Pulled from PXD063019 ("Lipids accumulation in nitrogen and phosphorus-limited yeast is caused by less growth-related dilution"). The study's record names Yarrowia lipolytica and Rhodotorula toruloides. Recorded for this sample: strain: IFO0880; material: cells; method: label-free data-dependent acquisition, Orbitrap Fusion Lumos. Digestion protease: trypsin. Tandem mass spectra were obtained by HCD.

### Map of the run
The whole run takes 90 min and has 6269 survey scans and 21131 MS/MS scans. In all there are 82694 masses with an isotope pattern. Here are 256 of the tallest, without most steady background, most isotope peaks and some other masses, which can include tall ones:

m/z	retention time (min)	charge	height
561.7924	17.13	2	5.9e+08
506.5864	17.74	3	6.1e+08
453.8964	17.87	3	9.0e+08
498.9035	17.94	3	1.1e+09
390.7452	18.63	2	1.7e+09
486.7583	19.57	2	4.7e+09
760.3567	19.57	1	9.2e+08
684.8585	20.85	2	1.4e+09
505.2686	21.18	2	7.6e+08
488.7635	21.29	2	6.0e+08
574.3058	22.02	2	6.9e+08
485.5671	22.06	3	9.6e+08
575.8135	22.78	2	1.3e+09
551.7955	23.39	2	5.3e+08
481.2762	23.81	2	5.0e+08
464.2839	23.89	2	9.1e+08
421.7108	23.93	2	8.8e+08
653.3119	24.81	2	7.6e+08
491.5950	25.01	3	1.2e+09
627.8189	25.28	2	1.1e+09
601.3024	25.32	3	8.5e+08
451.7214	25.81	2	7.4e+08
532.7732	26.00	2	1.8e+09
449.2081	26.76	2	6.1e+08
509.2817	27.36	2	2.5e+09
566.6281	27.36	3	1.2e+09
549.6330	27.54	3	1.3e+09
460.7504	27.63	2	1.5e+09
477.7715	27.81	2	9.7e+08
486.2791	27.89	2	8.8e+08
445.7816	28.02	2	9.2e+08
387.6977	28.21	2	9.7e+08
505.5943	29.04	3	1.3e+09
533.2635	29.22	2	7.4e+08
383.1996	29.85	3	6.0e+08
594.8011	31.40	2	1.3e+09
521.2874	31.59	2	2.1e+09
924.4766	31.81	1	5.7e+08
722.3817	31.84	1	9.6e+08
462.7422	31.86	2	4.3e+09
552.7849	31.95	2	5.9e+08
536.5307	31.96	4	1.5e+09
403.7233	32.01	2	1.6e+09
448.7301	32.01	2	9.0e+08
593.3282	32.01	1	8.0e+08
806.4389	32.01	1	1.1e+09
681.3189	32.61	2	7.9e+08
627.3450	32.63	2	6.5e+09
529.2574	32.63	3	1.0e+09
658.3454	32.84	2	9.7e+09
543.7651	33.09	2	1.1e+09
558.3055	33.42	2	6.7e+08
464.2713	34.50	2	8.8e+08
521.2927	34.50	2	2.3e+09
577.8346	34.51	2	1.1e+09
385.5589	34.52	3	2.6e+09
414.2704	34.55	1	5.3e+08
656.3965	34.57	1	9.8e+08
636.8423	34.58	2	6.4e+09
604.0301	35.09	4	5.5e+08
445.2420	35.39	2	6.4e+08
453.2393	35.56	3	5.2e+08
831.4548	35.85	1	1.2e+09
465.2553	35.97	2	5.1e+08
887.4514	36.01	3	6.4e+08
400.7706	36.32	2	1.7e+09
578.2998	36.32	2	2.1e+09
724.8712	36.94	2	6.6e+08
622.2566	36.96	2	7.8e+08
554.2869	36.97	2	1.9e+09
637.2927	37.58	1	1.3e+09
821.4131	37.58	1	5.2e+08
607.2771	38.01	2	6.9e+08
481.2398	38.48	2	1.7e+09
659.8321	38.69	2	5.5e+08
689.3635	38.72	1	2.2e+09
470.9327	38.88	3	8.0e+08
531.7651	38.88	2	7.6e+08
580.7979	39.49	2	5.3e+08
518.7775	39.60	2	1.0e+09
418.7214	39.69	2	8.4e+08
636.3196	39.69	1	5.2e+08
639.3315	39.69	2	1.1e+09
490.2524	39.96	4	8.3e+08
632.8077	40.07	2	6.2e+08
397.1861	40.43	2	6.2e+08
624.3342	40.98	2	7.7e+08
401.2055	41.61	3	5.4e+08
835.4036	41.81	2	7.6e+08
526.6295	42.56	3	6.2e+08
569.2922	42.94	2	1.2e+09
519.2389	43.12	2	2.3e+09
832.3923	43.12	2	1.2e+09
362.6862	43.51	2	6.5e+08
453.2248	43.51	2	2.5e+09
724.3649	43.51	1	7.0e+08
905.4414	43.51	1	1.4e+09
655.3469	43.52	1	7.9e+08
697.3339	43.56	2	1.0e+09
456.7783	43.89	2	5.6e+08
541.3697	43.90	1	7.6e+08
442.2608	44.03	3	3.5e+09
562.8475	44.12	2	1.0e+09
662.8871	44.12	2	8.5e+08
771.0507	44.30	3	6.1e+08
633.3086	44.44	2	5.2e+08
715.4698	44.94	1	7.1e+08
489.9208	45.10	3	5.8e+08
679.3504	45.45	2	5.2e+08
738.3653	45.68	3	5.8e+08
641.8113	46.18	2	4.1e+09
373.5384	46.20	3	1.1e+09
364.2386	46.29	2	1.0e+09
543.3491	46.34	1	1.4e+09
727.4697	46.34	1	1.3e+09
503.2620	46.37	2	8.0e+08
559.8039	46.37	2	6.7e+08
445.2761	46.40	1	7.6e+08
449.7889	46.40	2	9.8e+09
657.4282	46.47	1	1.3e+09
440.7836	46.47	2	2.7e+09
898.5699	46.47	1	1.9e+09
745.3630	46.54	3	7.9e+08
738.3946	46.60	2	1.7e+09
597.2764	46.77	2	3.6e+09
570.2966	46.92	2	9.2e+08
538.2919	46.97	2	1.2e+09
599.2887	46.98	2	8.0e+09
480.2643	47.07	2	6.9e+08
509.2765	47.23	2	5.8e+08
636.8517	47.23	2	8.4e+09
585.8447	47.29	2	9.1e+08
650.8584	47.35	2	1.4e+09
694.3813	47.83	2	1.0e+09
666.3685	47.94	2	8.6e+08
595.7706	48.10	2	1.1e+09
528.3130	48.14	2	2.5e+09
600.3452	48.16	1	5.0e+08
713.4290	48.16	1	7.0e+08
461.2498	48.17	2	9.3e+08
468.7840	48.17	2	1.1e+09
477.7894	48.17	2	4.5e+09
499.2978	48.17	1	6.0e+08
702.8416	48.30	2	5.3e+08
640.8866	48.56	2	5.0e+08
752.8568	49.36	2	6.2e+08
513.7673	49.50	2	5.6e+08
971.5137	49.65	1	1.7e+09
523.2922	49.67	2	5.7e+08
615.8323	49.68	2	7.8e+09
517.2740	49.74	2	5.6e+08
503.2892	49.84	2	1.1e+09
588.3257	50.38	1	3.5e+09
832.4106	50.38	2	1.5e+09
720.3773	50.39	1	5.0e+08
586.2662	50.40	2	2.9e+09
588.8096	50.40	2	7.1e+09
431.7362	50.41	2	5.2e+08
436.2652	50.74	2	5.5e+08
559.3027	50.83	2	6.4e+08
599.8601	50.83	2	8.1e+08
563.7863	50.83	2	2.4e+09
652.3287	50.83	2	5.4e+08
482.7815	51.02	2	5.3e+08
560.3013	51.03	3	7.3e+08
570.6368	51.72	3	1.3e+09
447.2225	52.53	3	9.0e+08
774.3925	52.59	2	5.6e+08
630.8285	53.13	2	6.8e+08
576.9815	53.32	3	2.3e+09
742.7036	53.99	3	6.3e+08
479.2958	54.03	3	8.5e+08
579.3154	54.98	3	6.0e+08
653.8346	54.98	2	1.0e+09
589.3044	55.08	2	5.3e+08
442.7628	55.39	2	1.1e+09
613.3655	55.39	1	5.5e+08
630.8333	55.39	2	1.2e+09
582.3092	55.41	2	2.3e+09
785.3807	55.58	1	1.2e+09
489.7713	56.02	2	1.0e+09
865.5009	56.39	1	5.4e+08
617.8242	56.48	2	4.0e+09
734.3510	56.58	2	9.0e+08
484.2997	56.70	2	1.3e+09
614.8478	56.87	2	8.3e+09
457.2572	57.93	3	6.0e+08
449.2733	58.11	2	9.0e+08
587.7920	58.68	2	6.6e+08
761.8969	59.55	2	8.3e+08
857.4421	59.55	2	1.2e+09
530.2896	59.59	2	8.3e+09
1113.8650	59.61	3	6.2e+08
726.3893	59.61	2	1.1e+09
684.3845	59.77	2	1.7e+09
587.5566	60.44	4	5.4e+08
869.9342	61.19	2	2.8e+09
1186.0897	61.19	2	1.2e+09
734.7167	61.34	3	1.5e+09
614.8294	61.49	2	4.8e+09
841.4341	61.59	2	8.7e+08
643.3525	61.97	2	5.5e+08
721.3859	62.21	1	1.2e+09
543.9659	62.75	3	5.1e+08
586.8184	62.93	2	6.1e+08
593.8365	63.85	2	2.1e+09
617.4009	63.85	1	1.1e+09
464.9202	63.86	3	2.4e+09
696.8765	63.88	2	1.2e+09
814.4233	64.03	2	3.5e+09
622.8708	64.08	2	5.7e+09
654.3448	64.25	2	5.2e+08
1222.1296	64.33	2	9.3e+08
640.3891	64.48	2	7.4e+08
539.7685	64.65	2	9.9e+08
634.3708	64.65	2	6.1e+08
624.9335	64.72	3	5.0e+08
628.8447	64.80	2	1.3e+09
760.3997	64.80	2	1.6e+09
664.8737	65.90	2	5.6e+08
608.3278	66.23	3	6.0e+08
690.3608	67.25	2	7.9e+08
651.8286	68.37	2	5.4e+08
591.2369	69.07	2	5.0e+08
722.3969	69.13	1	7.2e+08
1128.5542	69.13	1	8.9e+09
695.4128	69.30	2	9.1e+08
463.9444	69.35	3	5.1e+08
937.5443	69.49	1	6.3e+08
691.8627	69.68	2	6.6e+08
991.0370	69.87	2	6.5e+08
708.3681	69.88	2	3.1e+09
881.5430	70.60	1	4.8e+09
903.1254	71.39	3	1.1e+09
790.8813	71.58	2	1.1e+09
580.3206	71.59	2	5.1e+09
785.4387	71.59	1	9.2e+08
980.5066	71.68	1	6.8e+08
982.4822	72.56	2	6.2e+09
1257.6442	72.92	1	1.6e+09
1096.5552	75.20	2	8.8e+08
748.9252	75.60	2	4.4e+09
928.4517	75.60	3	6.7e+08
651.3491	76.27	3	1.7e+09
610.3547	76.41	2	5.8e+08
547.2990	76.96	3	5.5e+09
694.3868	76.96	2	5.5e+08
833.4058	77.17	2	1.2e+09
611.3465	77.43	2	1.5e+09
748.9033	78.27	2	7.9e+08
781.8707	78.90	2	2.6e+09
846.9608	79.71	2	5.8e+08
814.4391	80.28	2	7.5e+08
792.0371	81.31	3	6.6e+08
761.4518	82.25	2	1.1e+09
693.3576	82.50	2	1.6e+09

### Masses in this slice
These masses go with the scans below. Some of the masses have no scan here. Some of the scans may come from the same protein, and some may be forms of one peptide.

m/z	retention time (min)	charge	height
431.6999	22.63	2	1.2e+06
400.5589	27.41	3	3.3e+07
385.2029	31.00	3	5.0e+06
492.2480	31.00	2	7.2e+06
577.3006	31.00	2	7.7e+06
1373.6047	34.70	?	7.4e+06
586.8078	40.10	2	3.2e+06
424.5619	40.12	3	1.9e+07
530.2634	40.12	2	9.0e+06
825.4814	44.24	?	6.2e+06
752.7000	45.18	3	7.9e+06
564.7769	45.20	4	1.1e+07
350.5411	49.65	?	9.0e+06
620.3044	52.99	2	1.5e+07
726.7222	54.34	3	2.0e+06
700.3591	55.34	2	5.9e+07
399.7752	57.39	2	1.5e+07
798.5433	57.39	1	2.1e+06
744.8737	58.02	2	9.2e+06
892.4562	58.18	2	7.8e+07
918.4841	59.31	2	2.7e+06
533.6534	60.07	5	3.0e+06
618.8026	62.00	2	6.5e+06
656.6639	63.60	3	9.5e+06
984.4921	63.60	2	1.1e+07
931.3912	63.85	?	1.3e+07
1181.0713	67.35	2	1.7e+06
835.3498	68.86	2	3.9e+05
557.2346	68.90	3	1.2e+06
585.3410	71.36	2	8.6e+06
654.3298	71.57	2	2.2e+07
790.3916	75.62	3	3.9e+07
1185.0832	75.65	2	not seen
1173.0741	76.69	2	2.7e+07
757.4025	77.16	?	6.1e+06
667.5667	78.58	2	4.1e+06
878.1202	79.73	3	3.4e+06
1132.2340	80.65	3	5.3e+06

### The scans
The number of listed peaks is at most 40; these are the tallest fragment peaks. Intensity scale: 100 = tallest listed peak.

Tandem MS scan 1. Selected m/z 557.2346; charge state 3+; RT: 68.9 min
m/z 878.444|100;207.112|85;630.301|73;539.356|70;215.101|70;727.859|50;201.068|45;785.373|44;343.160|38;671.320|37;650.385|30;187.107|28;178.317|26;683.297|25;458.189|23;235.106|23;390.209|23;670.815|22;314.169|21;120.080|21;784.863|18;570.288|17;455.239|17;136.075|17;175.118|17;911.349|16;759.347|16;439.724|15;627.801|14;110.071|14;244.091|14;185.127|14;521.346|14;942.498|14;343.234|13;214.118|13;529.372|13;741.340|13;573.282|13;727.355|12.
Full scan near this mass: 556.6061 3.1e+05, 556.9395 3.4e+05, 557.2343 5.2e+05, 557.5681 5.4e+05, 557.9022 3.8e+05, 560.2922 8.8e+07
Top hit: GHFLC[Nethylmaleimide]C[Nethylmaleimide]EGGC[Nethylmaleimide]LR [secure, 99%]
Interpreted peaks: 110.071 [imm. H]; 120.080 [imm. F]; 175.118 [y1]; 455.239 [b4]; 573.282 [y4]; 630.301 [y5]; 683.297 [b5]; 741.340 [y6-H2O]; 759.347 [y6]; 911.349 [b6]

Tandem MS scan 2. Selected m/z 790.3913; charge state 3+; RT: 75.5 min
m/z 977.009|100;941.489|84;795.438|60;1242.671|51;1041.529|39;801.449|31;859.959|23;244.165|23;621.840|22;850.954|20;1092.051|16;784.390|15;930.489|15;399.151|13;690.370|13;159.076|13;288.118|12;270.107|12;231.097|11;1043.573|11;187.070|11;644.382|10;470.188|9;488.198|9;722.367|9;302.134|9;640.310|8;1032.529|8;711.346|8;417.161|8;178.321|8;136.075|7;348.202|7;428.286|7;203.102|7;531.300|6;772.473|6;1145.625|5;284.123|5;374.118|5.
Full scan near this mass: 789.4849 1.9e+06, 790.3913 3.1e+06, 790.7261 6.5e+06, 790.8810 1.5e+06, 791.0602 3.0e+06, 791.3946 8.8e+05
Top hit: DATEAYEPIHPPGTLEQYLPK [secure, 99%]
Interpreted peaks: 136.075 [imm. Y]; 159.076 [a2]; 187.070 [b2]; 203.102 [internal TE-CO]; 231.097 [internal TE]; 244.165 [y2]; 270.107 [b3-H2O]; 284.123 [internal ATE-H2O]; 288.118 [b3]; 302.134 [internal ATE]; 348.202 [internal PIH]; 399.151 [b4-H2O]; 417.161 [b4]; 470.188 [b5-H2O]; 488.198 [b5]; 621.840 [y11^2]; 690.370 [y12^2]; 784.390 [p-H2O^3]; 795.438 [y14^2]; 850.954 [y15-H2O^2]; 859.959 [y15^2]; 941.489 [y16^2]; 977.009 [y17^2]; 1032.529 [y18-H2O^2]; 1041.529 [y18^2]; 1092.051 [y19^2]; 1145.625 [y10]; 1242.671 [y11]

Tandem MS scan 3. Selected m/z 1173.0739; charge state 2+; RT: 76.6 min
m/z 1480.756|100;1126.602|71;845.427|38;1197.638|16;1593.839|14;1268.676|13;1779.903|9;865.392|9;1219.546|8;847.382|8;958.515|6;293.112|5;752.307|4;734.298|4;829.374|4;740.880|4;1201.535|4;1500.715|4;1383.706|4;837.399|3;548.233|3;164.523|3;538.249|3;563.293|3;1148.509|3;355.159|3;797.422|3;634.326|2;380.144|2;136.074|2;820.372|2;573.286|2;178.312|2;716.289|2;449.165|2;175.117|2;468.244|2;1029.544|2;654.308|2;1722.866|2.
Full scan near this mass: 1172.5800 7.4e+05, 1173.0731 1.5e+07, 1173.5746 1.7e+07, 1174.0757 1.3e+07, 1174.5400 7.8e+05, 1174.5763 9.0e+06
Top hit: YESSVGELPDAAPALPNAGSMLR [secure, 99%]
Interpreted peaks: 136.074 [imm. Y]; 175.117 [y1]; 293.112 [b2]; 355.159 [internal PDAA]; 380.144 [b3]; 449.165 [b4-H2O]; 548.233 [b5-H2O]; 563.293 [y5]; 634.326 [y6]; 734.298 [b7-H2O]; 740.880 [y15^2]; 752.307 [b7]; 797.422 [y16^2]; 837.399 [a8]; 845.427 [y8]; 847.382 [b8-H2O]; 865.392 [b8]; 958.515 [y9]; 1029.544 [y10]; 1126.602 [y11]; 1148.509 [b11]; 1197.638 [y12]; 1201.535 [b12-H2O]; 1219.546 [b12]; 1268.676 [y13]; 1383.706 [y14]; 1480.756 [y15]; 1500.715 [b15]; 1593.839 [y16]; 1722.866 [y17]; 1779.903 [y18]

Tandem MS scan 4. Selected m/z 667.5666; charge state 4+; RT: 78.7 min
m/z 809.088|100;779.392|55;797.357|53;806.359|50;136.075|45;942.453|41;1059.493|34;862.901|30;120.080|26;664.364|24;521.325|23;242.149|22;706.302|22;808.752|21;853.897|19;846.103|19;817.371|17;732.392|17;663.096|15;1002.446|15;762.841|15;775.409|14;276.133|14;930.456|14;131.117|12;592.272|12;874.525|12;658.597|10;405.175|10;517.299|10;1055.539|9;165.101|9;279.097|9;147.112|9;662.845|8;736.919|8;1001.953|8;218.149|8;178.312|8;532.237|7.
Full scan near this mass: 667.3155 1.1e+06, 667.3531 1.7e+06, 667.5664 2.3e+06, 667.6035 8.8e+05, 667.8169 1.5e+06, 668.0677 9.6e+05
Top hit: RAEEKPPMDEC[Nethylmaleimide]LSLYDFEAVAK via the M+1 peak [probable, 90%]
Interpreted peaks: 120.080 [imm. F]; 136.075 [imm. Y]; 147.112 [y1]; 218.149 [y2]; 242.149 [internal AVA]; 279.097 [internal YD]; 517.299 [y5]; 592.272 [b10^2]; 664.364 [y6]; 706.302 [b11^2]; 762.841 [b12^2]; 779.392 [y7]; 797.357 [b13-H2O^2]; 806.359 [b13^2]; 853.897 [b14-H2O^2]; 862.901 [b14^2]; 942.453 [y8]; 1001.953 [b16^2]; 1055.539 [y9]

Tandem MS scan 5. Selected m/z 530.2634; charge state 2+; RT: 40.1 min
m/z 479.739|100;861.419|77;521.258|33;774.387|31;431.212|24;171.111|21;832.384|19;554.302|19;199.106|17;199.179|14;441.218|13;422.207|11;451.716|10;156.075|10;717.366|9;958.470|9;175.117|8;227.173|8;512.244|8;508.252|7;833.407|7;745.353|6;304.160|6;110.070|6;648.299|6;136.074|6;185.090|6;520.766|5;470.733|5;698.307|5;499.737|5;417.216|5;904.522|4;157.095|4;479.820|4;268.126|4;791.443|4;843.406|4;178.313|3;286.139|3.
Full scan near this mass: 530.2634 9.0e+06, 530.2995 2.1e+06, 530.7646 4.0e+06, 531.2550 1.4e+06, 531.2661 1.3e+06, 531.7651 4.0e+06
Top hit: TPSGYLHER [secure, 99%]
Interpreted peaks: 110.070 [imm. H]; 136.074 [imm. Y]; 157.095 [internal PS-CO]; 171.111 [a2]; 175.117 [y1]; 185.090 [internal PS]; 199.106 [b2]; 268.126 [b3-H2O]; 286.139 [b3]; 304.160 [y2]; 422.207 [y7-H2O^2]; 431.212 [y7^2]; 441.218 [y3]; 470.733 [y8-H2O^2]; 479.739 [y8^2]; 521.258 [p-H2O^2]; 554.302 [y4]; 717.366 [y5]; 774.387 [y6]; 843.406 [y7-H2O]; 861.419 [y7]; 958.470 [y8]

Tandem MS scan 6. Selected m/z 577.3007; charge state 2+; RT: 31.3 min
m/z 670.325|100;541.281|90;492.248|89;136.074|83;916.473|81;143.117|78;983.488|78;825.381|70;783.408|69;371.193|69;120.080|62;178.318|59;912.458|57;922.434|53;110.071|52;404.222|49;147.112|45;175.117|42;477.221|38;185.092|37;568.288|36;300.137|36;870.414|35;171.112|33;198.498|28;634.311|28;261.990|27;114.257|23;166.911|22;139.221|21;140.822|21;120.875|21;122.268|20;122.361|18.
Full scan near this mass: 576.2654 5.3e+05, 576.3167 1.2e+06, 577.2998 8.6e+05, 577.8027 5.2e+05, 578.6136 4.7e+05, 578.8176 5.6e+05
Top hit: GLAEIEHASAR [secure, 99%]
Interpreted peaks: 110.071 [imm. H]; 143.117 [a2]; 171.112 [b2]; 175.117 [y1]; 371.193 [b4]; 404.222 [y4]; 492.248 [y9^2]; 541.281 [y5]; 568.288 [p-H2O^2]; 670.325 [y6]; 783.408 [y7]; 912.458 [y8]; 983.488 [y9]

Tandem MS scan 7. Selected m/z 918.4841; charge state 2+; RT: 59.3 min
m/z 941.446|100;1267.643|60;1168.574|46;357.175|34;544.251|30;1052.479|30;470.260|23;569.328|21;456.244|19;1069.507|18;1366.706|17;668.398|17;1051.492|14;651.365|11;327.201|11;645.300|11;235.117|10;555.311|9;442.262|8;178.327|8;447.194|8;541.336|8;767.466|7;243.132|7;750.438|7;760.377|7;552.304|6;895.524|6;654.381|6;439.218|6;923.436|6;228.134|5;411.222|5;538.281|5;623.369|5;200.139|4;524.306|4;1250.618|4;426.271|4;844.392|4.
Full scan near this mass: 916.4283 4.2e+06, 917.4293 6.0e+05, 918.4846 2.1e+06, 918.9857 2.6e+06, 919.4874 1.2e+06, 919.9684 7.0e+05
Top hit: IENLVVVQPAQTPHQY [secure, 99%]
Interpreted peaks: 200.139 [internal NL-CO]; 228.134 [internal NL]; 235.117 [internal PH]; 243.132 [b2]; 327.201 [internal NLV]; 357.175 [b3]; 426.271 [internal NLVV]; 442.262 [a4]; 447.194 [y3]; 456.244 [internal ENLV]; 470.260 [b4]; 541.336 [a5]; 544.251 [y4]; 552.304 [b5-NH3]; 569.328 [b5]; 645.300 [y5]; 651.365 [b6-NH3]; 668.398 [b6]; 750.438 [b7-NH3]; 767.466 [b7]; 844.392 [y7]; 895.524 [b8]; 923.436 [y8-H2O]; 941.446 [y8]; 1051.492 [y9-H2O]; 1052.479 [y9-NH3]; 1069.507 [y9]; 1168.574 [y10]; 1250.618 [y11-NH3]; 1267.643 [y11]; 1366.706 [y12]

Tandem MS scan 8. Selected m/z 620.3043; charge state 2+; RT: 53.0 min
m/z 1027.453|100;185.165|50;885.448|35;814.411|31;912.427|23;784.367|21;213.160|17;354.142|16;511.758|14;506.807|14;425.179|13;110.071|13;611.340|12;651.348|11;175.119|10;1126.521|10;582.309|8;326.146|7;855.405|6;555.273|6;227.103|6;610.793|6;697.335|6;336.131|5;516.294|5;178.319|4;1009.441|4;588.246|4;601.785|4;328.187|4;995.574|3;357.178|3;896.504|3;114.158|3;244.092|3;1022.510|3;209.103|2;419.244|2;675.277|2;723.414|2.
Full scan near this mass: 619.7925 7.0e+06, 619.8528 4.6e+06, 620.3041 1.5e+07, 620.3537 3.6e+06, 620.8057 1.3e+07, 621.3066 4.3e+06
Top hit: LVDGASDYLMR [secure, 99%]
Interpreted peaks: 175.119 [y1]; 185.165 [a2]; 213.160 [b2]; 244.092 [internal DGA]; 328.187 [b3]; 419.244 [y3]; 582.309 [y4]; 697.335 [y5]; 784.367 [y6]; 855.405 [y7]; 912.427 [y8]; 1009.441 [y9-H2O]; 1027.453 [y9]; 1126.521 [y10]

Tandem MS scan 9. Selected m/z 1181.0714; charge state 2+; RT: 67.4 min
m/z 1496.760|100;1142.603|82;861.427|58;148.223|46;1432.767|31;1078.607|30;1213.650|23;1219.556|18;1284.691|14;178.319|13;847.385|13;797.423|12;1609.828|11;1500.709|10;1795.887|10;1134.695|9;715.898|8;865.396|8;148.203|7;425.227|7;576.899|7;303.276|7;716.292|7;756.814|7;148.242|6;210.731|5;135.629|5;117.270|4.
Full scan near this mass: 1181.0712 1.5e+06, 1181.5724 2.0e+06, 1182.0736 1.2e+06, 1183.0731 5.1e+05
Against scan 3, this peptide measures about 15.99 Da heavier. Recurring here: scan 3's b8, b12 and b15. Moved by the same mass: that scan's y8 to 861.427, y11 to 1142.603, y12 to 1213.650, y13 to 1284.691, y15 to 1496.760.
Top hit: YESSVGELPDAAPALPNAGSM[Oxidation]LR [probable, 90%]
Interpreted peaks: 847.385 [b8-H2O]; 861.427 [y8]; 865.396 [b8]; 1078.607 [y11-CH4SO]; 1142.603 [y11]; 1213.650 [y12]; 1219.556 [b12]; 1284.691 [y13]; 1432.767 [y15-CH4SO]; 1496.760 [y15]; 1500.709 [b15]; 1609.828 [y16]; 1795.887 [y18]

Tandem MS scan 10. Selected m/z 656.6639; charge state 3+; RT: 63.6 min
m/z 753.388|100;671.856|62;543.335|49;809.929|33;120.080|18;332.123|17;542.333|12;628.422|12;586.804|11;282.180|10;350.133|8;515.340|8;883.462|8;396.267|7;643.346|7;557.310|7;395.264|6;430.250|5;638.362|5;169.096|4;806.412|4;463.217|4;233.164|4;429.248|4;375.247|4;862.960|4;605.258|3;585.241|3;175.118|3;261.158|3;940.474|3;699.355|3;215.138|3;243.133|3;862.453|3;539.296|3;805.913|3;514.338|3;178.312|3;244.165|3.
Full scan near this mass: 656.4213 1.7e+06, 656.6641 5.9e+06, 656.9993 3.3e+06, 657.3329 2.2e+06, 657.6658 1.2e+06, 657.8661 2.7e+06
Top hit: DSFLYGLSQPTEEGIRR [probable, 90%]
Interpreted peaks: 120.080 [imm. F]; 175.118 [y1]; 233.164 [internal FL-CO]; 261.158 [internal FL]; 332.123 [b3-H2O]; 350.133 [b3]; 463.217 [b4]; 586.804 [y10^2]; 643.346 [y11^2]; 671.856 [y12^2]; 753.388 [y13^2]; 809.929 [y14^2]; 883.462 [y15^2]; 940.474 [y8-NH3]

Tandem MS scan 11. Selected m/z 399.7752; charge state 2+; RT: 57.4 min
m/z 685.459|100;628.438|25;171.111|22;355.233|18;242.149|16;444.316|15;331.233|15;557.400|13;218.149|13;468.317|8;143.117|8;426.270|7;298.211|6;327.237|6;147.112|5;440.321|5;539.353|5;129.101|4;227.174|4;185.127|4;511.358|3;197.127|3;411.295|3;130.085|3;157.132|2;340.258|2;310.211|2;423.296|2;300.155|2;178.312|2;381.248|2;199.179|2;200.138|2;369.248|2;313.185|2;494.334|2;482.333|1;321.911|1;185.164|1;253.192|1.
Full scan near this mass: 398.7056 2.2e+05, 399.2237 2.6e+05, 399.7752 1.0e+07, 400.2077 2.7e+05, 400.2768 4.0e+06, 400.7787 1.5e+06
Top hit: LGALLLAK [secure, 99%]
Interpreted peaks: 129.101 [y1-H2O]; 130.085 [y1-NH3]; 143.117 [a2]; 147.112 [y1]; 157.132 [internal AL-CO]; 171.111 [b2]; 185.127 [internal AL]; 199.179 [internal LL-CO]; 200.138 [y2-H2O]; 218.149 [y2]; 227.174 [internal LL]; 242.149 [b3]; 298.211 [internal ALL]; 327.237 [a4]; 331.233 [y3]; 340.258 [internal LLL]; 355.233 [b4]; 411.295 [internal ALLL]; 440.321 [a5]; 444.316 [y4]; 468.317 [b5]; 557.400 [y5]; 628.438 [y6]; 685.459 [y7]

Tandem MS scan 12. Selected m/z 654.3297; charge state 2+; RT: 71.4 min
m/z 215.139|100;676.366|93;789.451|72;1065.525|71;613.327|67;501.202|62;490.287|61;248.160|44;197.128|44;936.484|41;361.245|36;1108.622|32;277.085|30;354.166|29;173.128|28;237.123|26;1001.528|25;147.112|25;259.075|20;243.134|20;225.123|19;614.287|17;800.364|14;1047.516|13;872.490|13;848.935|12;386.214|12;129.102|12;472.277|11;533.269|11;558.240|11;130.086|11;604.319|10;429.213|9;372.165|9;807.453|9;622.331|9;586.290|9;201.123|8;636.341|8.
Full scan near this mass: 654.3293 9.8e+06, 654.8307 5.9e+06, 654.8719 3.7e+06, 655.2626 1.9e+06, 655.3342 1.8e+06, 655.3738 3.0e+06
Top hit: EIEM[Oxidation]LWELTK [secure, 99%]
Interpreted peaks: 129.102 [y1-H2O]; 130.086 [y1-NH3]; 147.112 [y1]; 215.139 [a2]; 225.123 [b2-H2O]; 243.134 [b2]; 248.160 [y2]; 259.075 [internal EM[Oxidation]-H2O]; 277.085 [internal EM[Oxidation]]; 354.166 [b3-H2O]; 361.245 [y3]; 429.213 [internal LWE]; 472.277 [y4-H2O]; 490.287 [y4]; 501.202 [b4-H2O]; 533.269 [y8^2]; 614.287 [b5-H2O]; 622.331 [p-CH4SO^2]; 676.366 [y5]; 789.451 [y6]; 800.364 [b6-H2O]; 872.490 [y7-CH4SO]; 936.484 [y7]; 1001.528 [y8-CH4SO]; 1047.516 [y8-H2O]; 1065.525 [y8]

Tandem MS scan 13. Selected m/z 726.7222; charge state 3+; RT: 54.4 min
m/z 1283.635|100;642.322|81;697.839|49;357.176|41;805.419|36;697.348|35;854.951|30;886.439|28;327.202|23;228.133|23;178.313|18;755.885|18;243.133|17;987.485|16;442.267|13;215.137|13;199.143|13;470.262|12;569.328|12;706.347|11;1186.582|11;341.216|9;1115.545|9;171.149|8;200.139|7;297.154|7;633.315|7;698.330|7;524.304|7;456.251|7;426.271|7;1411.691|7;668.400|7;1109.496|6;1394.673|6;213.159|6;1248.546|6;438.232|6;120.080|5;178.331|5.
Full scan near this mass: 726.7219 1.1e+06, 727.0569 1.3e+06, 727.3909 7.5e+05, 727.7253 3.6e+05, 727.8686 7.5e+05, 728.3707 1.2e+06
Relative to scan 7, this peptide measures about 342.19 Da heavier. Shared peaks include that scan's b2, b3, b4, b5 and b6. Shifted by that mass: scan 7's y4 to 886.439 (y8 here), y5 to 987.485 (y9 here), y7 to 1186.582 (y11 here), y8 to 1283.635 (y12 here), y9 to 1411.691 (y13 here).
Top hit: IENLVVVQPAQTPHQ[Deamidated]YGGVK [probable, 90%]
Interpreted peaks: 171.149 [internal VV-CO]; 199.143 [internal VV]; 200.139 [internal NL-CO]; 213.159 [internal LV]; 215.137 [a2]; 228.133 [internal NL]; 243.133 [b2]; 297.154 [internal QPA]; 327.202 [internal NLV]; 357.176 [b3]; 426.271 [internal NLVV]; 442.267 [a4]; 470.262 [b4]; 569.328 [b5]; 633.315 [y12-H2O^2]; 642.322 [y12^2]; 668.400 [b6]; 697.348 [y13-H2O^2]; 697.839 [y13-NH3^2]; 706.347 [y13^2]; 755.885 [y14^2]; 805.419 [y15^2]; 854.951 [y16^2]; 886.439 [y8]; 987.485 [y9]; 1115.545 [y10]; 1186.582 [y11]; 1283.635 [y12]; 1394.673 [y13-NH3]; 1411.691 [y13]

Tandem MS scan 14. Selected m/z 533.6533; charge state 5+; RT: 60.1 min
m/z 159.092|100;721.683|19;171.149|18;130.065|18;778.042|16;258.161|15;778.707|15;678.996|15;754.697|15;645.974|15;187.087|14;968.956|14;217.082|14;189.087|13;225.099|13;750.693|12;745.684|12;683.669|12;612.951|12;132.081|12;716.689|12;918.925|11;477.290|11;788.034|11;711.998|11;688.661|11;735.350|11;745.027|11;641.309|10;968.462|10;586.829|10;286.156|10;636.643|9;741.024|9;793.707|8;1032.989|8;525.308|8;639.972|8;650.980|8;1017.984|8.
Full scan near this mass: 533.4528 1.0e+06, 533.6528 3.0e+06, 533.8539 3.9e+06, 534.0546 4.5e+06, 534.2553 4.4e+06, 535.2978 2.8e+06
Top hit: unassigned

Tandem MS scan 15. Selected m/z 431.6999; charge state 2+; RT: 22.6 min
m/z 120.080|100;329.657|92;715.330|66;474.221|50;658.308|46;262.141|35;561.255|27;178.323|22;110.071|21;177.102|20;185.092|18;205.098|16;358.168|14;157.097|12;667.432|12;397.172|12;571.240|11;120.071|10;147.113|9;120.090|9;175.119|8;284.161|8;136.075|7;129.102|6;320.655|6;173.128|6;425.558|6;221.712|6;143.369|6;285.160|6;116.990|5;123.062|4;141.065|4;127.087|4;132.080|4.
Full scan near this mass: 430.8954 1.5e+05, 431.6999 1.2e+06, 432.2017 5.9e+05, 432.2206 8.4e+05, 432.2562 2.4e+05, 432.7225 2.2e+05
Top hit: FGPSPDDK [secure, 99%]
Interpreted peaks: 120.080 [imm. F]; 129.102 [y1-H2O]; 147.113 [y1]; 157.097 [internal PS-CO]; 177.102 [a2]; 185.092 [internal PS]; 205.098 [b2]; 262.141 [y2]; 320.655 [y6-H2O^2]; 329.657 [y6^2]; 358.168 [y7^2]; 397.172 [internal PSPD]; 474.221 [y4]; 561.255 [y5]; 658.308 [y6]; 715.330 [y7]

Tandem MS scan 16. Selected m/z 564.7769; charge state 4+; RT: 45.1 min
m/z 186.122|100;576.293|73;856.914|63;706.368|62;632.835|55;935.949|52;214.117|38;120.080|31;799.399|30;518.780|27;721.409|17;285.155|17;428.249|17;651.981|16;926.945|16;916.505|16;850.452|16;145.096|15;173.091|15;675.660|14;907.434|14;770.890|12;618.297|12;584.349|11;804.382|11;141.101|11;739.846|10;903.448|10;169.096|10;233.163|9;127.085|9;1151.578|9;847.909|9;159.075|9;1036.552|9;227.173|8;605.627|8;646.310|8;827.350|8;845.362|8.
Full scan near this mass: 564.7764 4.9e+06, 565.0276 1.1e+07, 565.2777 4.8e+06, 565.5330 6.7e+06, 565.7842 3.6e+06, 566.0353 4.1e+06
Top hit: NVATGTN[Deamidated]GEFIDSVEHRPPSK [secure, 99%]
Interpreted peaks: 120.080 [imm. F]; 145.096 [internal AT-CO]; 159.075 [internal TG]; 173.091 [internal AT]; 186.122 [a2]; 214.117 [b2]; 285.155 [b3]; 428.249 [y4]; 518.780 [y9^2]; 576.293 [y10^2]; 584.349 [y5]; 632.835 [y11^2]; 706.368 [y12^2]; 721.409 [y6]; 770.890 [y13^2]; 799.399 [y14^2]; 827.350 [b9-H2O]; 845.362 [b9]; 847.909 [y15-H2O^2]; 850.452 [y7]; 856.914 [y15^2]; 907.434 [y16^2]; 926.945 [y17-H2O^2]; 935.949 [y17^2]; 1036.552 [y9]; 1151.578 [y10]

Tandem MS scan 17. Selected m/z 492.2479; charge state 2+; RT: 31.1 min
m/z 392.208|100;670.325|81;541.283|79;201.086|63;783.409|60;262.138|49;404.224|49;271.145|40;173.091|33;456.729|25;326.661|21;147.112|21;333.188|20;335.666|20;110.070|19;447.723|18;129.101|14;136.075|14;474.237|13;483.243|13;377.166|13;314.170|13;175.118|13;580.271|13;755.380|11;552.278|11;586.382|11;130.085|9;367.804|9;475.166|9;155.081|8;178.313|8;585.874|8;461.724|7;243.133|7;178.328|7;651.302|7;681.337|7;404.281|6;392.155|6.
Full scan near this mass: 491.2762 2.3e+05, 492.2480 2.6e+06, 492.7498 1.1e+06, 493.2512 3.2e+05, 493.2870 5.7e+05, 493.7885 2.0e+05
Against scan 6, the neutral mass is about 170.11 Da lighter. The two peak together, so the shorter may have broken off the longer in the ion source. The peaks in common include scan 6's y1, y4, y5, y6 and y7. Moved by the same mass: scan 6's b4 to 201.086 (b2 here).
Top hit: AEIEHASAR [secure, 99%]
Interpreted peaks: 110.070 [imm. H]; 173.091 [a2]; 175.118 [y1]; 201.086 [b2]; 243.133 [internal EI]; 262.138 [y5-H2O^2]; 271.145 [y5^2]; 314.170 [b3]; 326.661 [y6-H2O^2]; 333.188 [y3]; 335.666 [y6^2]; 392.208 [y7^2]; 404.224 [y4]; 447.723 [y8-H2O^2]; 456.729 [y8^2]; 483.243 [p-H2O^2]; 541.283 [y5]; 552.278 [a5]; 580.271 [b5]; 651.302 [b6]; 670.325 [y6]; 783.409 [y7]

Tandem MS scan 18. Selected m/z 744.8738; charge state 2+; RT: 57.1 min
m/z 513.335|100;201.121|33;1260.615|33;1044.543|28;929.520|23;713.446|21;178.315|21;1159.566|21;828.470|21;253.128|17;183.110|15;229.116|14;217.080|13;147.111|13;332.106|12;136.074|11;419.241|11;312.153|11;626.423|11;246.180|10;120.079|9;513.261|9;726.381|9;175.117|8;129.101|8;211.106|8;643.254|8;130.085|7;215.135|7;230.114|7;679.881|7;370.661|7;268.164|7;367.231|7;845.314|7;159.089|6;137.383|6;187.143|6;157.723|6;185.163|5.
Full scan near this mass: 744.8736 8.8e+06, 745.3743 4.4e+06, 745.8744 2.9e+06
Top hit: EVTDDTDSIPGLVK [secure, 99%]
Interpreted peaks: 129.101 [y1-H2O]; 130.085 [y1-NH3]; 147.111 [y1]; 201.121 [a2]; 211.106 [b2-H2O]; 217.080 [internal TD]; 229.116 [b2]; 246.180 [y2]; 268.164 [internal IPG]; 312.153 [b3-H2O]; 332.106 [internal TDD]; 367.231 [internal PGLV]; 513.335 [y5]; 626.423 [y6]; 643.254 [b6-H2O]; 713.446 [y7]; 828.470 [y8]; 845.314 [b8-H2O]; 929.520 [y9]; 1044.543 [y10]; 1159.566 [y11]; 1260.615 [y12]

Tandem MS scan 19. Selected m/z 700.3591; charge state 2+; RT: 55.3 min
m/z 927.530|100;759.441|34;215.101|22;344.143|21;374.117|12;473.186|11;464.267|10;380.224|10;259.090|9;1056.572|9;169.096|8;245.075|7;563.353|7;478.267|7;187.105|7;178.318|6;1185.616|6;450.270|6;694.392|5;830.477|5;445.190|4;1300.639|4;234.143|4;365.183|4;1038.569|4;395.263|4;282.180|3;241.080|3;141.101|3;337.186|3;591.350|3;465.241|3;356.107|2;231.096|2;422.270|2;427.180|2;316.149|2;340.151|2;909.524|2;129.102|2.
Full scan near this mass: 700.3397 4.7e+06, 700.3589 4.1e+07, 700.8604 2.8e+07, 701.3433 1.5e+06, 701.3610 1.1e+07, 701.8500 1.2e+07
Top hit: VDEEPAPAIIMSK [secure, 99%]
Interpreted peaks: 129.102 [y1-H2O]; 141.101 [internal PA-CO]; 169.096 [internal PA]; 187.105 [a2]; 215.101 [b2]; 231.096 [internal EE-CO]; 234.143 [y2]; 241.080 [internal EE-H2O]; 245.075 [internal DE]; 259.090 [internal EE]; 282.180 [internal PAI]; 316.149 [a3]; 337.186 [internal PAPA]; 344.143 [b3]; 356.107 [internal DEE-H2O]; 365.183 [y3]; 374.117 [internal DEE]; 380.224 [y7^2]; 395.263 [internal PAII]; 427.180 [internal EEPA]; 445.190 [a4]; 450.270 [internal PAPAI]; 464.267 [y9^2]; 473.186 [b4]; 478.267 [y4]; 563.353 [internal PAPAII]; 591.350 [y5]; 759.441 [y7]; 830.477 [y8]; 909.524 [y9-H2O]; 927.530 [y9]; 1038.569 [y10-H2O]; 1056.572 [y10]; 1185.616 [y11]; 1300.639 [y12]

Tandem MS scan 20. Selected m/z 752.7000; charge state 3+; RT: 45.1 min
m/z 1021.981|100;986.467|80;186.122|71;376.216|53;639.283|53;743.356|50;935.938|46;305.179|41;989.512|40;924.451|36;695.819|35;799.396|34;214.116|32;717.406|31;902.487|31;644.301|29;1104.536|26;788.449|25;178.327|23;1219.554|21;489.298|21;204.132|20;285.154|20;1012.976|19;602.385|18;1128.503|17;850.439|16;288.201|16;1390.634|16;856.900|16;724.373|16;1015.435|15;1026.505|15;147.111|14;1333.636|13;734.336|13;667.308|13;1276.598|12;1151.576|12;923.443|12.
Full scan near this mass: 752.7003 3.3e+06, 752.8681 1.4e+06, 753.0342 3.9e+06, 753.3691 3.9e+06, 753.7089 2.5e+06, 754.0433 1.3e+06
Same neutral mass as scan 16, at another charge and at about the same time. Recurring here: that scan's b2, b3, y7, y10, y14^2, y15^2 and y17^2.
Top hit: NVATGTN[Deamidated]GEFIDSVEHRPPSK [probable, 90%]
Interpreted peaks: 147.111 [y1]; 186.122 [a2]; 214.116 [b2]; 285.154 [b3]; 799.396 [y14^2]; 850.439 [y7]; 856.900 [y15^2]; 935.938 [y17^2]; 986.467 [y18^2]; 1012.976 [y19-H2O^2]; 1021.981 [y19^2]; 1151.576 [y10]

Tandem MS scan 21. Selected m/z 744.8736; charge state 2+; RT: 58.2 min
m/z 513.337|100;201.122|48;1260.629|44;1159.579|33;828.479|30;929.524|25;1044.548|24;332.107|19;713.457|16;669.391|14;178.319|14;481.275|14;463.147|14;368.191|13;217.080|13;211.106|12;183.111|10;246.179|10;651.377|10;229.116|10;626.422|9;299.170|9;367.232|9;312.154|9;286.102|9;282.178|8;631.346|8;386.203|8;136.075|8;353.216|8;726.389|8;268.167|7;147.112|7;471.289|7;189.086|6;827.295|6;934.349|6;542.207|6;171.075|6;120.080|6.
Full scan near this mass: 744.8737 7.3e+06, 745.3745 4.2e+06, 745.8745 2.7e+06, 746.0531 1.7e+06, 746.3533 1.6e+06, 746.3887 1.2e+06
Same precursor as scan 18. The peaks in common include that scan's y5, y6, y7, y8, y9, y10, y11 and y12.
Top hit: EVTDDTDSIPGLVK [secure, 99%]
Interpreted peaks: 147.112 [y1]; 189.086 [internal TD-CO]; 201.122 [a2]; 211.106 [b2-H2O]; 217.080 [internal TD]; 229.116 [b2]; 246.179 [y2]; 268.167 [internal IPG]; 312.154 [b3-H2O]; 332.107 [internal TDD]; 367.232 [internal PGLV]; 513.337 [y5]; 542.207 [b5-H2O]; 626.422 [y6]; 713.457 [y7]; 828.479 [y8]; 929.524 [y9]; 1044.548 [y10]; 1159.579 [y11]; 1260.629 [y12]

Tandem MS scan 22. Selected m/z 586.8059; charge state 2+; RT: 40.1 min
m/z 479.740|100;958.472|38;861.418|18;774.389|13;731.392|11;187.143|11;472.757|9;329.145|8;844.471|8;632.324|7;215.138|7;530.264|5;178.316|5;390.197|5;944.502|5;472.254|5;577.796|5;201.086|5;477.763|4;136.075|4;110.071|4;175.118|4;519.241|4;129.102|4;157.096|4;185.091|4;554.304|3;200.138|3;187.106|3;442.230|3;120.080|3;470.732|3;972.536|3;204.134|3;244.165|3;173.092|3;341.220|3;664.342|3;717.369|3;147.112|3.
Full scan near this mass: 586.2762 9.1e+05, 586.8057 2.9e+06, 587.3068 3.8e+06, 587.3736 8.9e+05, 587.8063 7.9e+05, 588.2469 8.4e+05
Relative to scan 5, the neutral mass is about 113.08 Da heavier. The two peak together, so the shorter may have broken off the longer in the ion source. Shared peaks include that scan's y1, y4, y5, y6, y7, y8 and y8^2.
Top hit: LTPSGYLHER [secure, 99%]
Interpreted peaks: 110.071 [imm. H]; 136.075 [imm. Y]; 157.096 [internal PS-CO]; 175.118 [y1]; 185.091 [internal PS]; 187.143 [a2]; 215.138 [b2]; 470.732 [y8-H2O^2]; 479.740 [y8^2]; 530.264 [y9^2]; 554.304 [y4]; 577.796 [p-H2O^2]; 717.369 [y5]; 774.389 [y6]; 861.418 [y7]; 958.472 [y8]

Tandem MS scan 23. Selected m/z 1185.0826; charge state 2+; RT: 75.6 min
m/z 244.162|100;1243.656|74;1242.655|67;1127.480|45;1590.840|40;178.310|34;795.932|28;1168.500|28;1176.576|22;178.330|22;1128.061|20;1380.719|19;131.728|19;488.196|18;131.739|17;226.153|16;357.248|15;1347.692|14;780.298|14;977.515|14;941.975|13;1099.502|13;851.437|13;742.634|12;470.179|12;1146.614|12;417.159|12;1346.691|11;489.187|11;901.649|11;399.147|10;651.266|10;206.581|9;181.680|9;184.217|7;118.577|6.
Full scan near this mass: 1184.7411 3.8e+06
Same neutral mass as scan 2, at another charge and at about the same time. Recurring here: that scan's b4, b5, y2 and y11.
Top hit: DATEAYEPIHPPGTLEQYLPK [probable, 90%]
Interpreted peaks: 226.153 [y2-H2O]; 244.162 [y2]; 357.248 [y3]; 399.147 [b4-H2O]; 417.159 [b4]; 470.179 [b5-H2O]; 488.196 [b5]; 651.266 [b6]; 780.298 [b7]; 851.437 [y15-NH3^2]; 1099.502 [a10]; 1127.480 [b10]; 1176.576 [p-NH3^2]; 1242.655 [y11]; 1243.656 [y11 iso1]

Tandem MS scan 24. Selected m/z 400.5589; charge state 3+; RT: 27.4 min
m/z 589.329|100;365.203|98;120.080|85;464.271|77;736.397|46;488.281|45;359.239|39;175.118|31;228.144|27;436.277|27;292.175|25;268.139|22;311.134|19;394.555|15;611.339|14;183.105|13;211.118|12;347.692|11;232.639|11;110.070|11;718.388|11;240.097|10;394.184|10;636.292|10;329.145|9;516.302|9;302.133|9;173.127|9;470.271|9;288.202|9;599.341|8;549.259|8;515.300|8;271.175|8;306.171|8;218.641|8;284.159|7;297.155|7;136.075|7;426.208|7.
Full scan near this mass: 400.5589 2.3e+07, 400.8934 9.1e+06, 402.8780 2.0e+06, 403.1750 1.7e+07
Top hit: ARHVFTEALR [secure, 99%]
Interpreted peaks: 110.070 [imm. H]; 120.080 [imm. F]; 175.118 [y1]; 183.105 [b3^2]; 211.118 [b2-NH3]; 228.144 [b2]; 232.639 [b4^2]; 271.175 [y2-NH3]; 288.202 [y2]; 302.133 [internal TEA]; 306.171 [b5^2]; 347.692 [b6-H2O^2]; 359.239 [y3]; 365.203 [b3]; 394.555 [p-H2O^3]; 436.277 [a4]; 464.271 [b4]; 470.271 [y4-H2O]; 488.281 [y4]; 589.329 [y5]; 611.339 [b5]; 718.388 [y6-H2O]; 736.397 [y6]

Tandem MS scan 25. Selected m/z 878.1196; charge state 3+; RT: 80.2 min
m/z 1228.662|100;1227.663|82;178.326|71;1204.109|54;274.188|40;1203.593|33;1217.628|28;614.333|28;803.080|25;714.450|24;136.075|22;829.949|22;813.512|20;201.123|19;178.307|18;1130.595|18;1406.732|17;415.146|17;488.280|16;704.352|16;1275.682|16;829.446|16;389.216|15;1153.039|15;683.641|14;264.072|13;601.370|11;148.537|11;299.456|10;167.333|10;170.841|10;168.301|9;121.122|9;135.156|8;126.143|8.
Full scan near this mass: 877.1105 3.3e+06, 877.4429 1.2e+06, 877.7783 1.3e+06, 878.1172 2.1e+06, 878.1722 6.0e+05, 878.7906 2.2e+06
Top hit: VTYDELKPVTQMPSDDVLIVDVR [probable, 90%]
Interpreted peaks: 136.075 [imm. Y]; 201.123 [b2]; 274.188 [y2]; 389.216 [y3]; 415.146 [internal PSDD]; 488.280 [y4]; 601.370 [y5]; 614.333 [y11^2]; 714.450 [y6]; 813.512 [y7]; 1130.595 [y10]; 1227.663 [y11]; 1228.662 [y11 iso1]

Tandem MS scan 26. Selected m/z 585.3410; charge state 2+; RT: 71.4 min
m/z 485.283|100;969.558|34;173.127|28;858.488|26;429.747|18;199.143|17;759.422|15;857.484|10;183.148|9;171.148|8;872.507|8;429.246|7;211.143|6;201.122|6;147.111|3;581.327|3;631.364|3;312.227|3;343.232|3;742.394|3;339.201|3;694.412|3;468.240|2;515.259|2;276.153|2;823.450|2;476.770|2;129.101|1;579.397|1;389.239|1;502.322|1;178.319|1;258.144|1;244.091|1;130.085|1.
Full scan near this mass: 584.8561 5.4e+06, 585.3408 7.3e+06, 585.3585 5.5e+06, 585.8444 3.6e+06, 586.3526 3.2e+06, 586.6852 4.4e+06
Top hit: SIPLQELIEK [secure, 99%]
Interpreted peaks: 129.101 [y1-H2O]; 130.085 [y1-NH3]; 147.111 [y1]; 173.127 [a2]; 183.148 [internal IP-CO]; 201.122 [b2]; 211.143 [internal IP]; 258.144 [y2-H2O]; 276.153 [y2]; 339.201 [internal PLQ]; 389.239 [y3]; 468.240 [internal PLQE]; 476.770 [y8-NH3^2]; 485.283 [y8^2]; 502.322 [y4]; 581.327 [internal PLQEL]; 631.364 [y5]; 694.412 [internal PLQELI]; 742.394 [y6-NH3]; 759.422 [y6]; 872.507 [y7]; 969.558 [y8]

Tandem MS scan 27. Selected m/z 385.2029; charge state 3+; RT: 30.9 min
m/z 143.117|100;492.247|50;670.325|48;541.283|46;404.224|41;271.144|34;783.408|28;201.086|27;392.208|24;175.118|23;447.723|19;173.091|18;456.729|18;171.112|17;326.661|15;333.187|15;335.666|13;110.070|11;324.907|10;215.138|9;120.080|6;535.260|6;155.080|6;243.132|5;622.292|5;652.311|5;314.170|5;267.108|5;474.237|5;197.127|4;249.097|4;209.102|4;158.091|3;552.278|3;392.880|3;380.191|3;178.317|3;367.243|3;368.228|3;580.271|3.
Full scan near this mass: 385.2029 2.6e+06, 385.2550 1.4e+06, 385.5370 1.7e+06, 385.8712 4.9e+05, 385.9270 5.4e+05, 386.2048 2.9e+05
Same neutral mass as scan 6, at another charge and at about the same time. Recurring here: scan 6's b2, y1, y4, y5, y6, y7 and y9^2.
Top hit: GLAEIEHASAR [secure, 99%]
Interpreted peaks: 110.070 [imm. H]; 143.117 [a2]; 158.091 [y1-NH3]; 171.112 [b2]; 173.091 [internal AE-CO]; 175.118 [y1]; 201.086 [internal AE]; 209.102 [internal HA]; 215.138 [internal EI-CO]; 243.132 [internal EI]; 249.097 [internal EH-H2O]; 267.108 [internal EH]; 271.144 [y5^2]; 314.170 [internal LAE]; 326.661 [y6-H2O^2]; 333.187 [y3]; 335.666 [y6^2]; 380.191 [internal IEH]; 392.208 [y7^2]; 404.224 [y4]; 447.723 [y8-H2O^2]; 456.729 [y8^2]; 492.247 [y9^2]; 541.283 [y5]; 652.311 [y6-H2O]; 670.325 [y6]; 783.408 [y7]

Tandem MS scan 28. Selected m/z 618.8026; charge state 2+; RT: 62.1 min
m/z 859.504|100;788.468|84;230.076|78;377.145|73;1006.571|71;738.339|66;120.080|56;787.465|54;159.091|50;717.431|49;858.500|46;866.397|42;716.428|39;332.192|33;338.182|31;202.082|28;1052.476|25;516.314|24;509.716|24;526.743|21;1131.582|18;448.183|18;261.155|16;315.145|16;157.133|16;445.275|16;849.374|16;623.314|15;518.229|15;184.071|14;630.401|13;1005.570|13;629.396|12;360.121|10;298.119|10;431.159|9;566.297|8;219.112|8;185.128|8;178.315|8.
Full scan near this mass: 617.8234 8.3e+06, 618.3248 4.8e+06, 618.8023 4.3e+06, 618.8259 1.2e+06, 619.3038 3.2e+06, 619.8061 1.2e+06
Top hit: ALWQDGLDYR [secure, 99%]
Interpreted peaks: 157.133 [a2]; 159.091 [imm. W]; 185.128 [b2]; 338.182 [y2]; 518.229 [y8-NH3^2]; 526.743 [y8^2]; 566.297 [y4]; 623.314 [y5]; 738.339 [y6]; 849.374 [y7-NH3]; 866.397 [y7]; 1052.476 [y8]
Another precursor seems to contribute: NDFAASLAIANK/2 at m/z 617.82, with 230.076 [b2]; 261.155 [y2]; 332.192 [y3]; 377.145 [b3]; 445.275 [y4]; 448.183 [b4]; 516.314 [y5]; 629.396 [y6]; 716.428 [y7]; 787.465 [y8]; 858.500 [y9]; 1005.570 [y10]

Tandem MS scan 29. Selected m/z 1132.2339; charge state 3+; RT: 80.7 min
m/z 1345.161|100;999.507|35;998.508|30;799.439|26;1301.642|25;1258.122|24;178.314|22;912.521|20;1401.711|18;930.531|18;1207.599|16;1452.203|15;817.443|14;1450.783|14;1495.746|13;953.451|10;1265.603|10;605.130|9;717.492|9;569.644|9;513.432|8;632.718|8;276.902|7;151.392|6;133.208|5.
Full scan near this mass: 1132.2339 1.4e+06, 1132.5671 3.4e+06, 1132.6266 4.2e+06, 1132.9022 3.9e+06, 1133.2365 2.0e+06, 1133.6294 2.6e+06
Top hit: GLSFSTISSTGGNASIIHYSPAPNGQSAVIDAFK [uncertain, 60%]
Interpreted peaks: 1207.599 [y24^2]; 1258.122 [y25^2]; 1301.642 [y26^2]; 1345.161 [y27^2]; 1401.711 [b29^2]; 1452.203 [y29^2]; 1495.746 [y30^2]

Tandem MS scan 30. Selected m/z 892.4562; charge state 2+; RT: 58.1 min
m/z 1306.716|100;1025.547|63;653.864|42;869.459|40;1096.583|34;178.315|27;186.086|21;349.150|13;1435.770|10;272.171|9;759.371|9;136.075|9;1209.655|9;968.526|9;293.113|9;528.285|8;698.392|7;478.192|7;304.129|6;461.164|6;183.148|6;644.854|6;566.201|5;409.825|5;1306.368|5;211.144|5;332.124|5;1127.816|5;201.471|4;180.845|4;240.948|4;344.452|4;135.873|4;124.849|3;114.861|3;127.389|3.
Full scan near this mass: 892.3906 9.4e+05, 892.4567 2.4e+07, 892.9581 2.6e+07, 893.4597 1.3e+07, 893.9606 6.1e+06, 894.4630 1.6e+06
Top hit: ANYEPLAGVGNGLGAQPR [secure, 99%]
Interpreted peaks: 136.075 [imm. Y]; 183.148 [internal PL-CO]; 186.086 [b2]; 211.144 [internal PL]; 272.171 [y2]; 293.113 [internal YE]; 332.124 [b3-NH3]; 349.150 [b3]; 461.164 [b4-NH3]; 478.192 [b4]; 528.285 [y5]; 653.864 [y14^2]; 698.392 [y7]; 759.371 [b7]; 869.459 [y9]; 968.526 [y10]; 1025.547 [y11]; 1096.583 [y12]; 1209.655 [y13]; 1306.716 [y14]; 1435.770 [y15]

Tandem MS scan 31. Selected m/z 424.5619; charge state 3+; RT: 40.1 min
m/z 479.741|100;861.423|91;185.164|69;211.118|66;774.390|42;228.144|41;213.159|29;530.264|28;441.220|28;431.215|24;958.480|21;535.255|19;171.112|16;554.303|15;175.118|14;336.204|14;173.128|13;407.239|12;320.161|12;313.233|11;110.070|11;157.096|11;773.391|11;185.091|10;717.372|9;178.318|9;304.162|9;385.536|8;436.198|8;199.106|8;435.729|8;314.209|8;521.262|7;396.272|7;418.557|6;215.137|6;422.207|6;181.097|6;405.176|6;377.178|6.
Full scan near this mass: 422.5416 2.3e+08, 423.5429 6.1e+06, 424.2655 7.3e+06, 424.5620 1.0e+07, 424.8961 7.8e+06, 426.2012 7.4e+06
Compared with scan 22, this peptide measures about 99.07 Da heavier. The two peak together, so the shorter may have broken off the longer in the ion source. The peaks in common include that scan's y1, y4, y5, y6, y7, y8, y8^2 and y9^2. Shifted by that mass: that scan's b2 to 314.209 (b3 here).
Top hit: VLTPSGYLHER [secure, 99%]
Interpreted peaks: 110.070 [imm. H]; 157.096 [internal PS-CO]; 171.112 [internal TP-CO]; 175.118 [y1]; 181.097 [internal TP-H2O]; 185.091 [internal PS]; 185.164 [a2]; 199.106 [internal TP]; 213.159 [b2]; 215.137 [internal LT]; 304.162 [y2]; 314.209 [b3]; 320.161 [y8^3]; 405.176 [internal PSGY]; 418.557 [p-H2O^3]; 422.207 [y7-H2O^2]; 431.215 [y7^2]; 441.220 [y3]; 479.741 [y8^2]; 521.262 [y9-H2O^2]; 530.264 [y9^2]; 554.303 [y4]; 717.372 [y5]; 774.390 [y6]; 861.423 [y7]; 958.480 [y8]

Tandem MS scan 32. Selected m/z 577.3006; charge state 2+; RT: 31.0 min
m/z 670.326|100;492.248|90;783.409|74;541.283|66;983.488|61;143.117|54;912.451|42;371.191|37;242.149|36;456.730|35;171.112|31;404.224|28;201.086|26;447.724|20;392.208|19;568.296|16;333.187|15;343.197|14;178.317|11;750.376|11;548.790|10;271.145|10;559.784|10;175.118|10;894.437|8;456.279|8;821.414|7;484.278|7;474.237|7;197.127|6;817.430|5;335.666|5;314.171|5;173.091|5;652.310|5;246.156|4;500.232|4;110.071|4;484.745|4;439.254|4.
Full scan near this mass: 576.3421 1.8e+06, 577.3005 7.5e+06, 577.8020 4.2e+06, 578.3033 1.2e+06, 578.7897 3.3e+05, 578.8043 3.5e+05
The same precursor as scan 6 and at about the same time. Shared peaks include scan 6's y1, y4, y5, y6, y7, y8, y9 and y9^2.
Top hit: GLAEIEHASAR [secure, 99%]
Interpreted peaks: 110.071 [imm. H]; 143.117 [a2]; 171.112 [b2]; 173.091 [internal AE-CO]; 175.118 [y1]; 201.086 [internal AE]; 242.149 [b3]; 246.156 [y2]; 271.145 [y5^2]; 314.171 [internal LAE]; 333.187 [y3]; 335.666 [y6^2]; 343.197 [a4]; 371.191 [b4]; 392.208 [y7^2]; 404.224 [y4]; 447.724 [y8-H2O^2]; 456.279 [a5]; 456.730 [y8^2]; 484.278 [b5]; 492.248 [y9^2]; 541.283 [y5]; 548.790 [y10^2]; 568.296 [p-H2O^2]; 652.310 [y6-H2O]; 670.326 [y6]; 750.376 [b7]; 783.409 [y7]; 821.414 [b8]; 894.437 [y8-H2O]; 912.451 [y8]; 983.488 [y9]

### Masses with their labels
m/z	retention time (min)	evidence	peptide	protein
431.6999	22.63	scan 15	FGPSPDDK	Elongation factor 1 alpha-like protein (A0A0K3CGA3)
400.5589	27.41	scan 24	ARHVFTEALR	Galactokinase (A0A2T0AAD8)
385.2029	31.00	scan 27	GLAEIEHASAR	PH domain-containing protein (A0A2T0A013)
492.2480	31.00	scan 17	AEIEHASAR	PH domain-containing protein (A0A2T0A013)
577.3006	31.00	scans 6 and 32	GLAEIEHASAR	PH domain-containing protein (A0A2T0A013)
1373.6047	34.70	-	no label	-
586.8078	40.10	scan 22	LTPSGYLHER	PH domain-containing protein (A0A2T0A013)
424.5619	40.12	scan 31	VLTPSGYLHER	PH domain-containing protein (A0A2T0A013)
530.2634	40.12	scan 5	TPSGYLHER	PH domain-containing protein (A0A2T0A013)
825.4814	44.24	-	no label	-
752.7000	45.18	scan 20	NVATGTN[Deamidated]GEFIDSVEHRPPSK	PHD-type domain-containing protein (A0A0K3CLF5)
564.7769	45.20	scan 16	NVATGTN[Deamidated]GEFIDSVEHRPPSK	PHD-type domain-containing protein (A0A0K3CLF5)
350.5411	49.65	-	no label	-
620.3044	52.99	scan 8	LVDGASDYLMR	L-lactate dehydrogenase (cytochrome) (A0A511K7S7)
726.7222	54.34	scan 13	IENLVVVQPAQTPHQ[Deamidated]YGGVK	Creatinase/aminopeptidase (A0A2T0A2N5)
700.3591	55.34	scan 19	VDEEPAPAIIMSK	Elongation factor 1 alpha-like protein (A0A0K3CGA3)
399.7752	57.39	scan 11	LGALLLAK	Galactokinase (A0A2T0AAD8)
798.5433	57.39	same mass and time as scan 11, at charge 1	LGALLLAK	Galactokinase (A0A2T0AAD8)
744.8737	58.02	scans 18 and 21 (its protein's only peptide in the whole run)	EVTDDTDSIPGLVK	BY PROTMAP: gi|342321444|gb|EGU13378.1| Cytochrome P450 oxidoreductase [Rhodotorula glutinis ATCC 204091] (A0A0K3C9R5) (rests on one peptide)
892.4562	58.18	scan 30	ANYEPLAGVGNGLGAQPR	L-lactate dehydrogenase (cytochrome) (A0A511K7S7)
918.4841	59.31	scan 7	IENLVVVQPAQTPHQY	Creatinase/aminopeptidase (A0A2T0A2N5)
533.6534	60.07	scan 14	no label	-
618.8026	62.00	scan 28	ALWQDGLDYR	Creatinase/aminopeptidase (A0A2T0A2N5)
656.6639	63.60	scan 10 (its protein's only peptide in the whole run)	DSFLYGLSQPTEEGIRR	BY PROTMAP: gi|472580415|gb|EMS18219.1| metal ion binding protein [Rhodosporidium toruloides NP11] gi|647403677|emb|CDR49761.1| RHTO0S32e00298g1_1 [Rhodosporidium toruloides] (A0A0K3CRK6) (rests on one peptide)
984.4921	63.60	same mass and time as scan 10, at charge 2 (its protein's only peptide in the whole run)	DSFLYGLSQPTEEGIRR	BY PROTMAP: gi|472580415|gb|EMS18219.1| metal ion binding protein [Rhodosporidium toruloides NP11] gi|647403677|emb|CDR49761.1| RHTO0S32e00298g1_1 [Rhodosporidium toruloides] (A0A0K3CRK6) (rests on one peptide)
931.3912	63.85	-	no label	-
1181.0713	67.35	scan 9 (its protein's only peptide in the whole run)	YESSVGELPDAAPALPNAGSM[Oxidation]LR	Mitochondrial carrier domain-containing protein (A0A0K3CJ60) (rests on one peptide)
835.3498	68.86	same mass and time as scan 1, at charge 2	GHFLC[Nethylmaleimide]C[Nethylmaleimide]EGGC[Nethylmaleimide]LR	PHD-type domain-containing protein (A0A0K3CLF5)
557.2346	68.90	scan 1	GHFLC[Nethylmaleimide]C[Nethylmaleimide]EGGC[Nethylmaleimide]LR	PHD-type domain-containing protein (A0A0K3CLF5)
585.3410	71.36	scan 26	SIPLQELIEK	NADH dehydrogenase [ubiquinone] flavoprotein 1, mitochondrial (A0A511KCS3)
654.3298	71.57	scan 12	EIEM[Oxidation]LWELTK	NADH dehydrogenase [ubiquinone] flavoprotein 1, mitochondrial (A0A511KCS3)
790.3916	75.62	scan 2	DATEAYEPIHPPGTLEQYLPK	L-lactate dehydrogenase (cytochrome) (A0A511K7S7)
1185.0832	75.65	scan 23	DATEAYEPIHPPGTLEQYLPK	L-lactate dehydrogenase (cytochrome) (A0A511K7S7)
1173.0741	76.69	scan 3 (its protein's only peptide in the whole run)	YESSVGELPDAAPALPNAGSMLR	Mitochondrial carrier domain-containing protein (A0A0K3CJ60) (rests on one peptide)
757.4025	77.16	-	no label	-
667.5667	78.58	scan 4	RAEEKPPMDEC[Nethylmaleimide]LSLYDFEAVAK via the M+1 peak	L-lactate dehydrogenase (cytochrome) (A0A511K7S7)
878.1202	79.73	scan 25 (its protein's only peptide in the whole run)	VTYDELKPVTQMPSDDVLIVDVR	BY PROTMAP: gi|472580523|gb|EMS18315.1| endoplasmic reticulum protein [Rhodosporidium toruloides NP11] gi|647401908|emb|CDR48263.1| RHTO0S16e04808g1_1 [Rhodosporidium toruloides] (A0A0K3CGP4) (rests on one peptide)
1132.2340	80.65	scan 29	GLSFSTISSTGGNASIIHYSPAPNGQSAVIDAFK (uncertain)	Creatinase/aminopeptidase (A0A2T0A2N5), if the peptide is right

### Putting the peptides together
- Scans 1, 16 and 20: 2 peptides of PHD-type domain-containing protein (FGENESH: predicted gene_7.287, A0A0K3CLF5). These scans cover residues 139-150 and 218-238 of its 767 residues.
- Scans 2, 4, 8, 23 and 30: 4 peptides of L-lactate dehydrogenase (cytochrome) (Rt10032_c01g0407, A0A511K7S7). These scans cover residues 56-76, 105-126 and 477-505 of its 1498 residues.
- Scans 5, 6, 17, 22, 27, 31 and 32: 5 peptides of PH domain-containing protein (AAT19DRAFT_10204, A0A2T0A013). These scans cover residues 66-76 and 331-341 of its 627 residues.
- Scans 7, 13 and 28: 3 peptides of Creatinase/aminopeptidase (AAT19DRAFT_9594, A0A2T0A2N5). These scans cover residues 522-531 and 587-606 of its 673 residues. Scan 29 may belong here too.
- Scans 11 and 24: 2 peptides of Galactokinase (AAT19DRAFT_13990, A0A2T0AAD8). These scans cover residues 331-338 and 466-475 of its 648 residues.
- Scans 12 and 26: 2 peptides of NADH dehydrogenase [ubiquinone] flavoprotein 1, mitochondrial (Rt10032_c05g2190, A0A511KCS3). These scans cover residues 311-320 and 426-435 of its 518 residues.
- Scans 15 and 19: 2 peptides of Elongation factor 1 alpha-like protein (FGENESH: predicted gene_6.338, A0A0K3CGA3). These scans cover residues 146-153 and 251-263 of its 714 residues.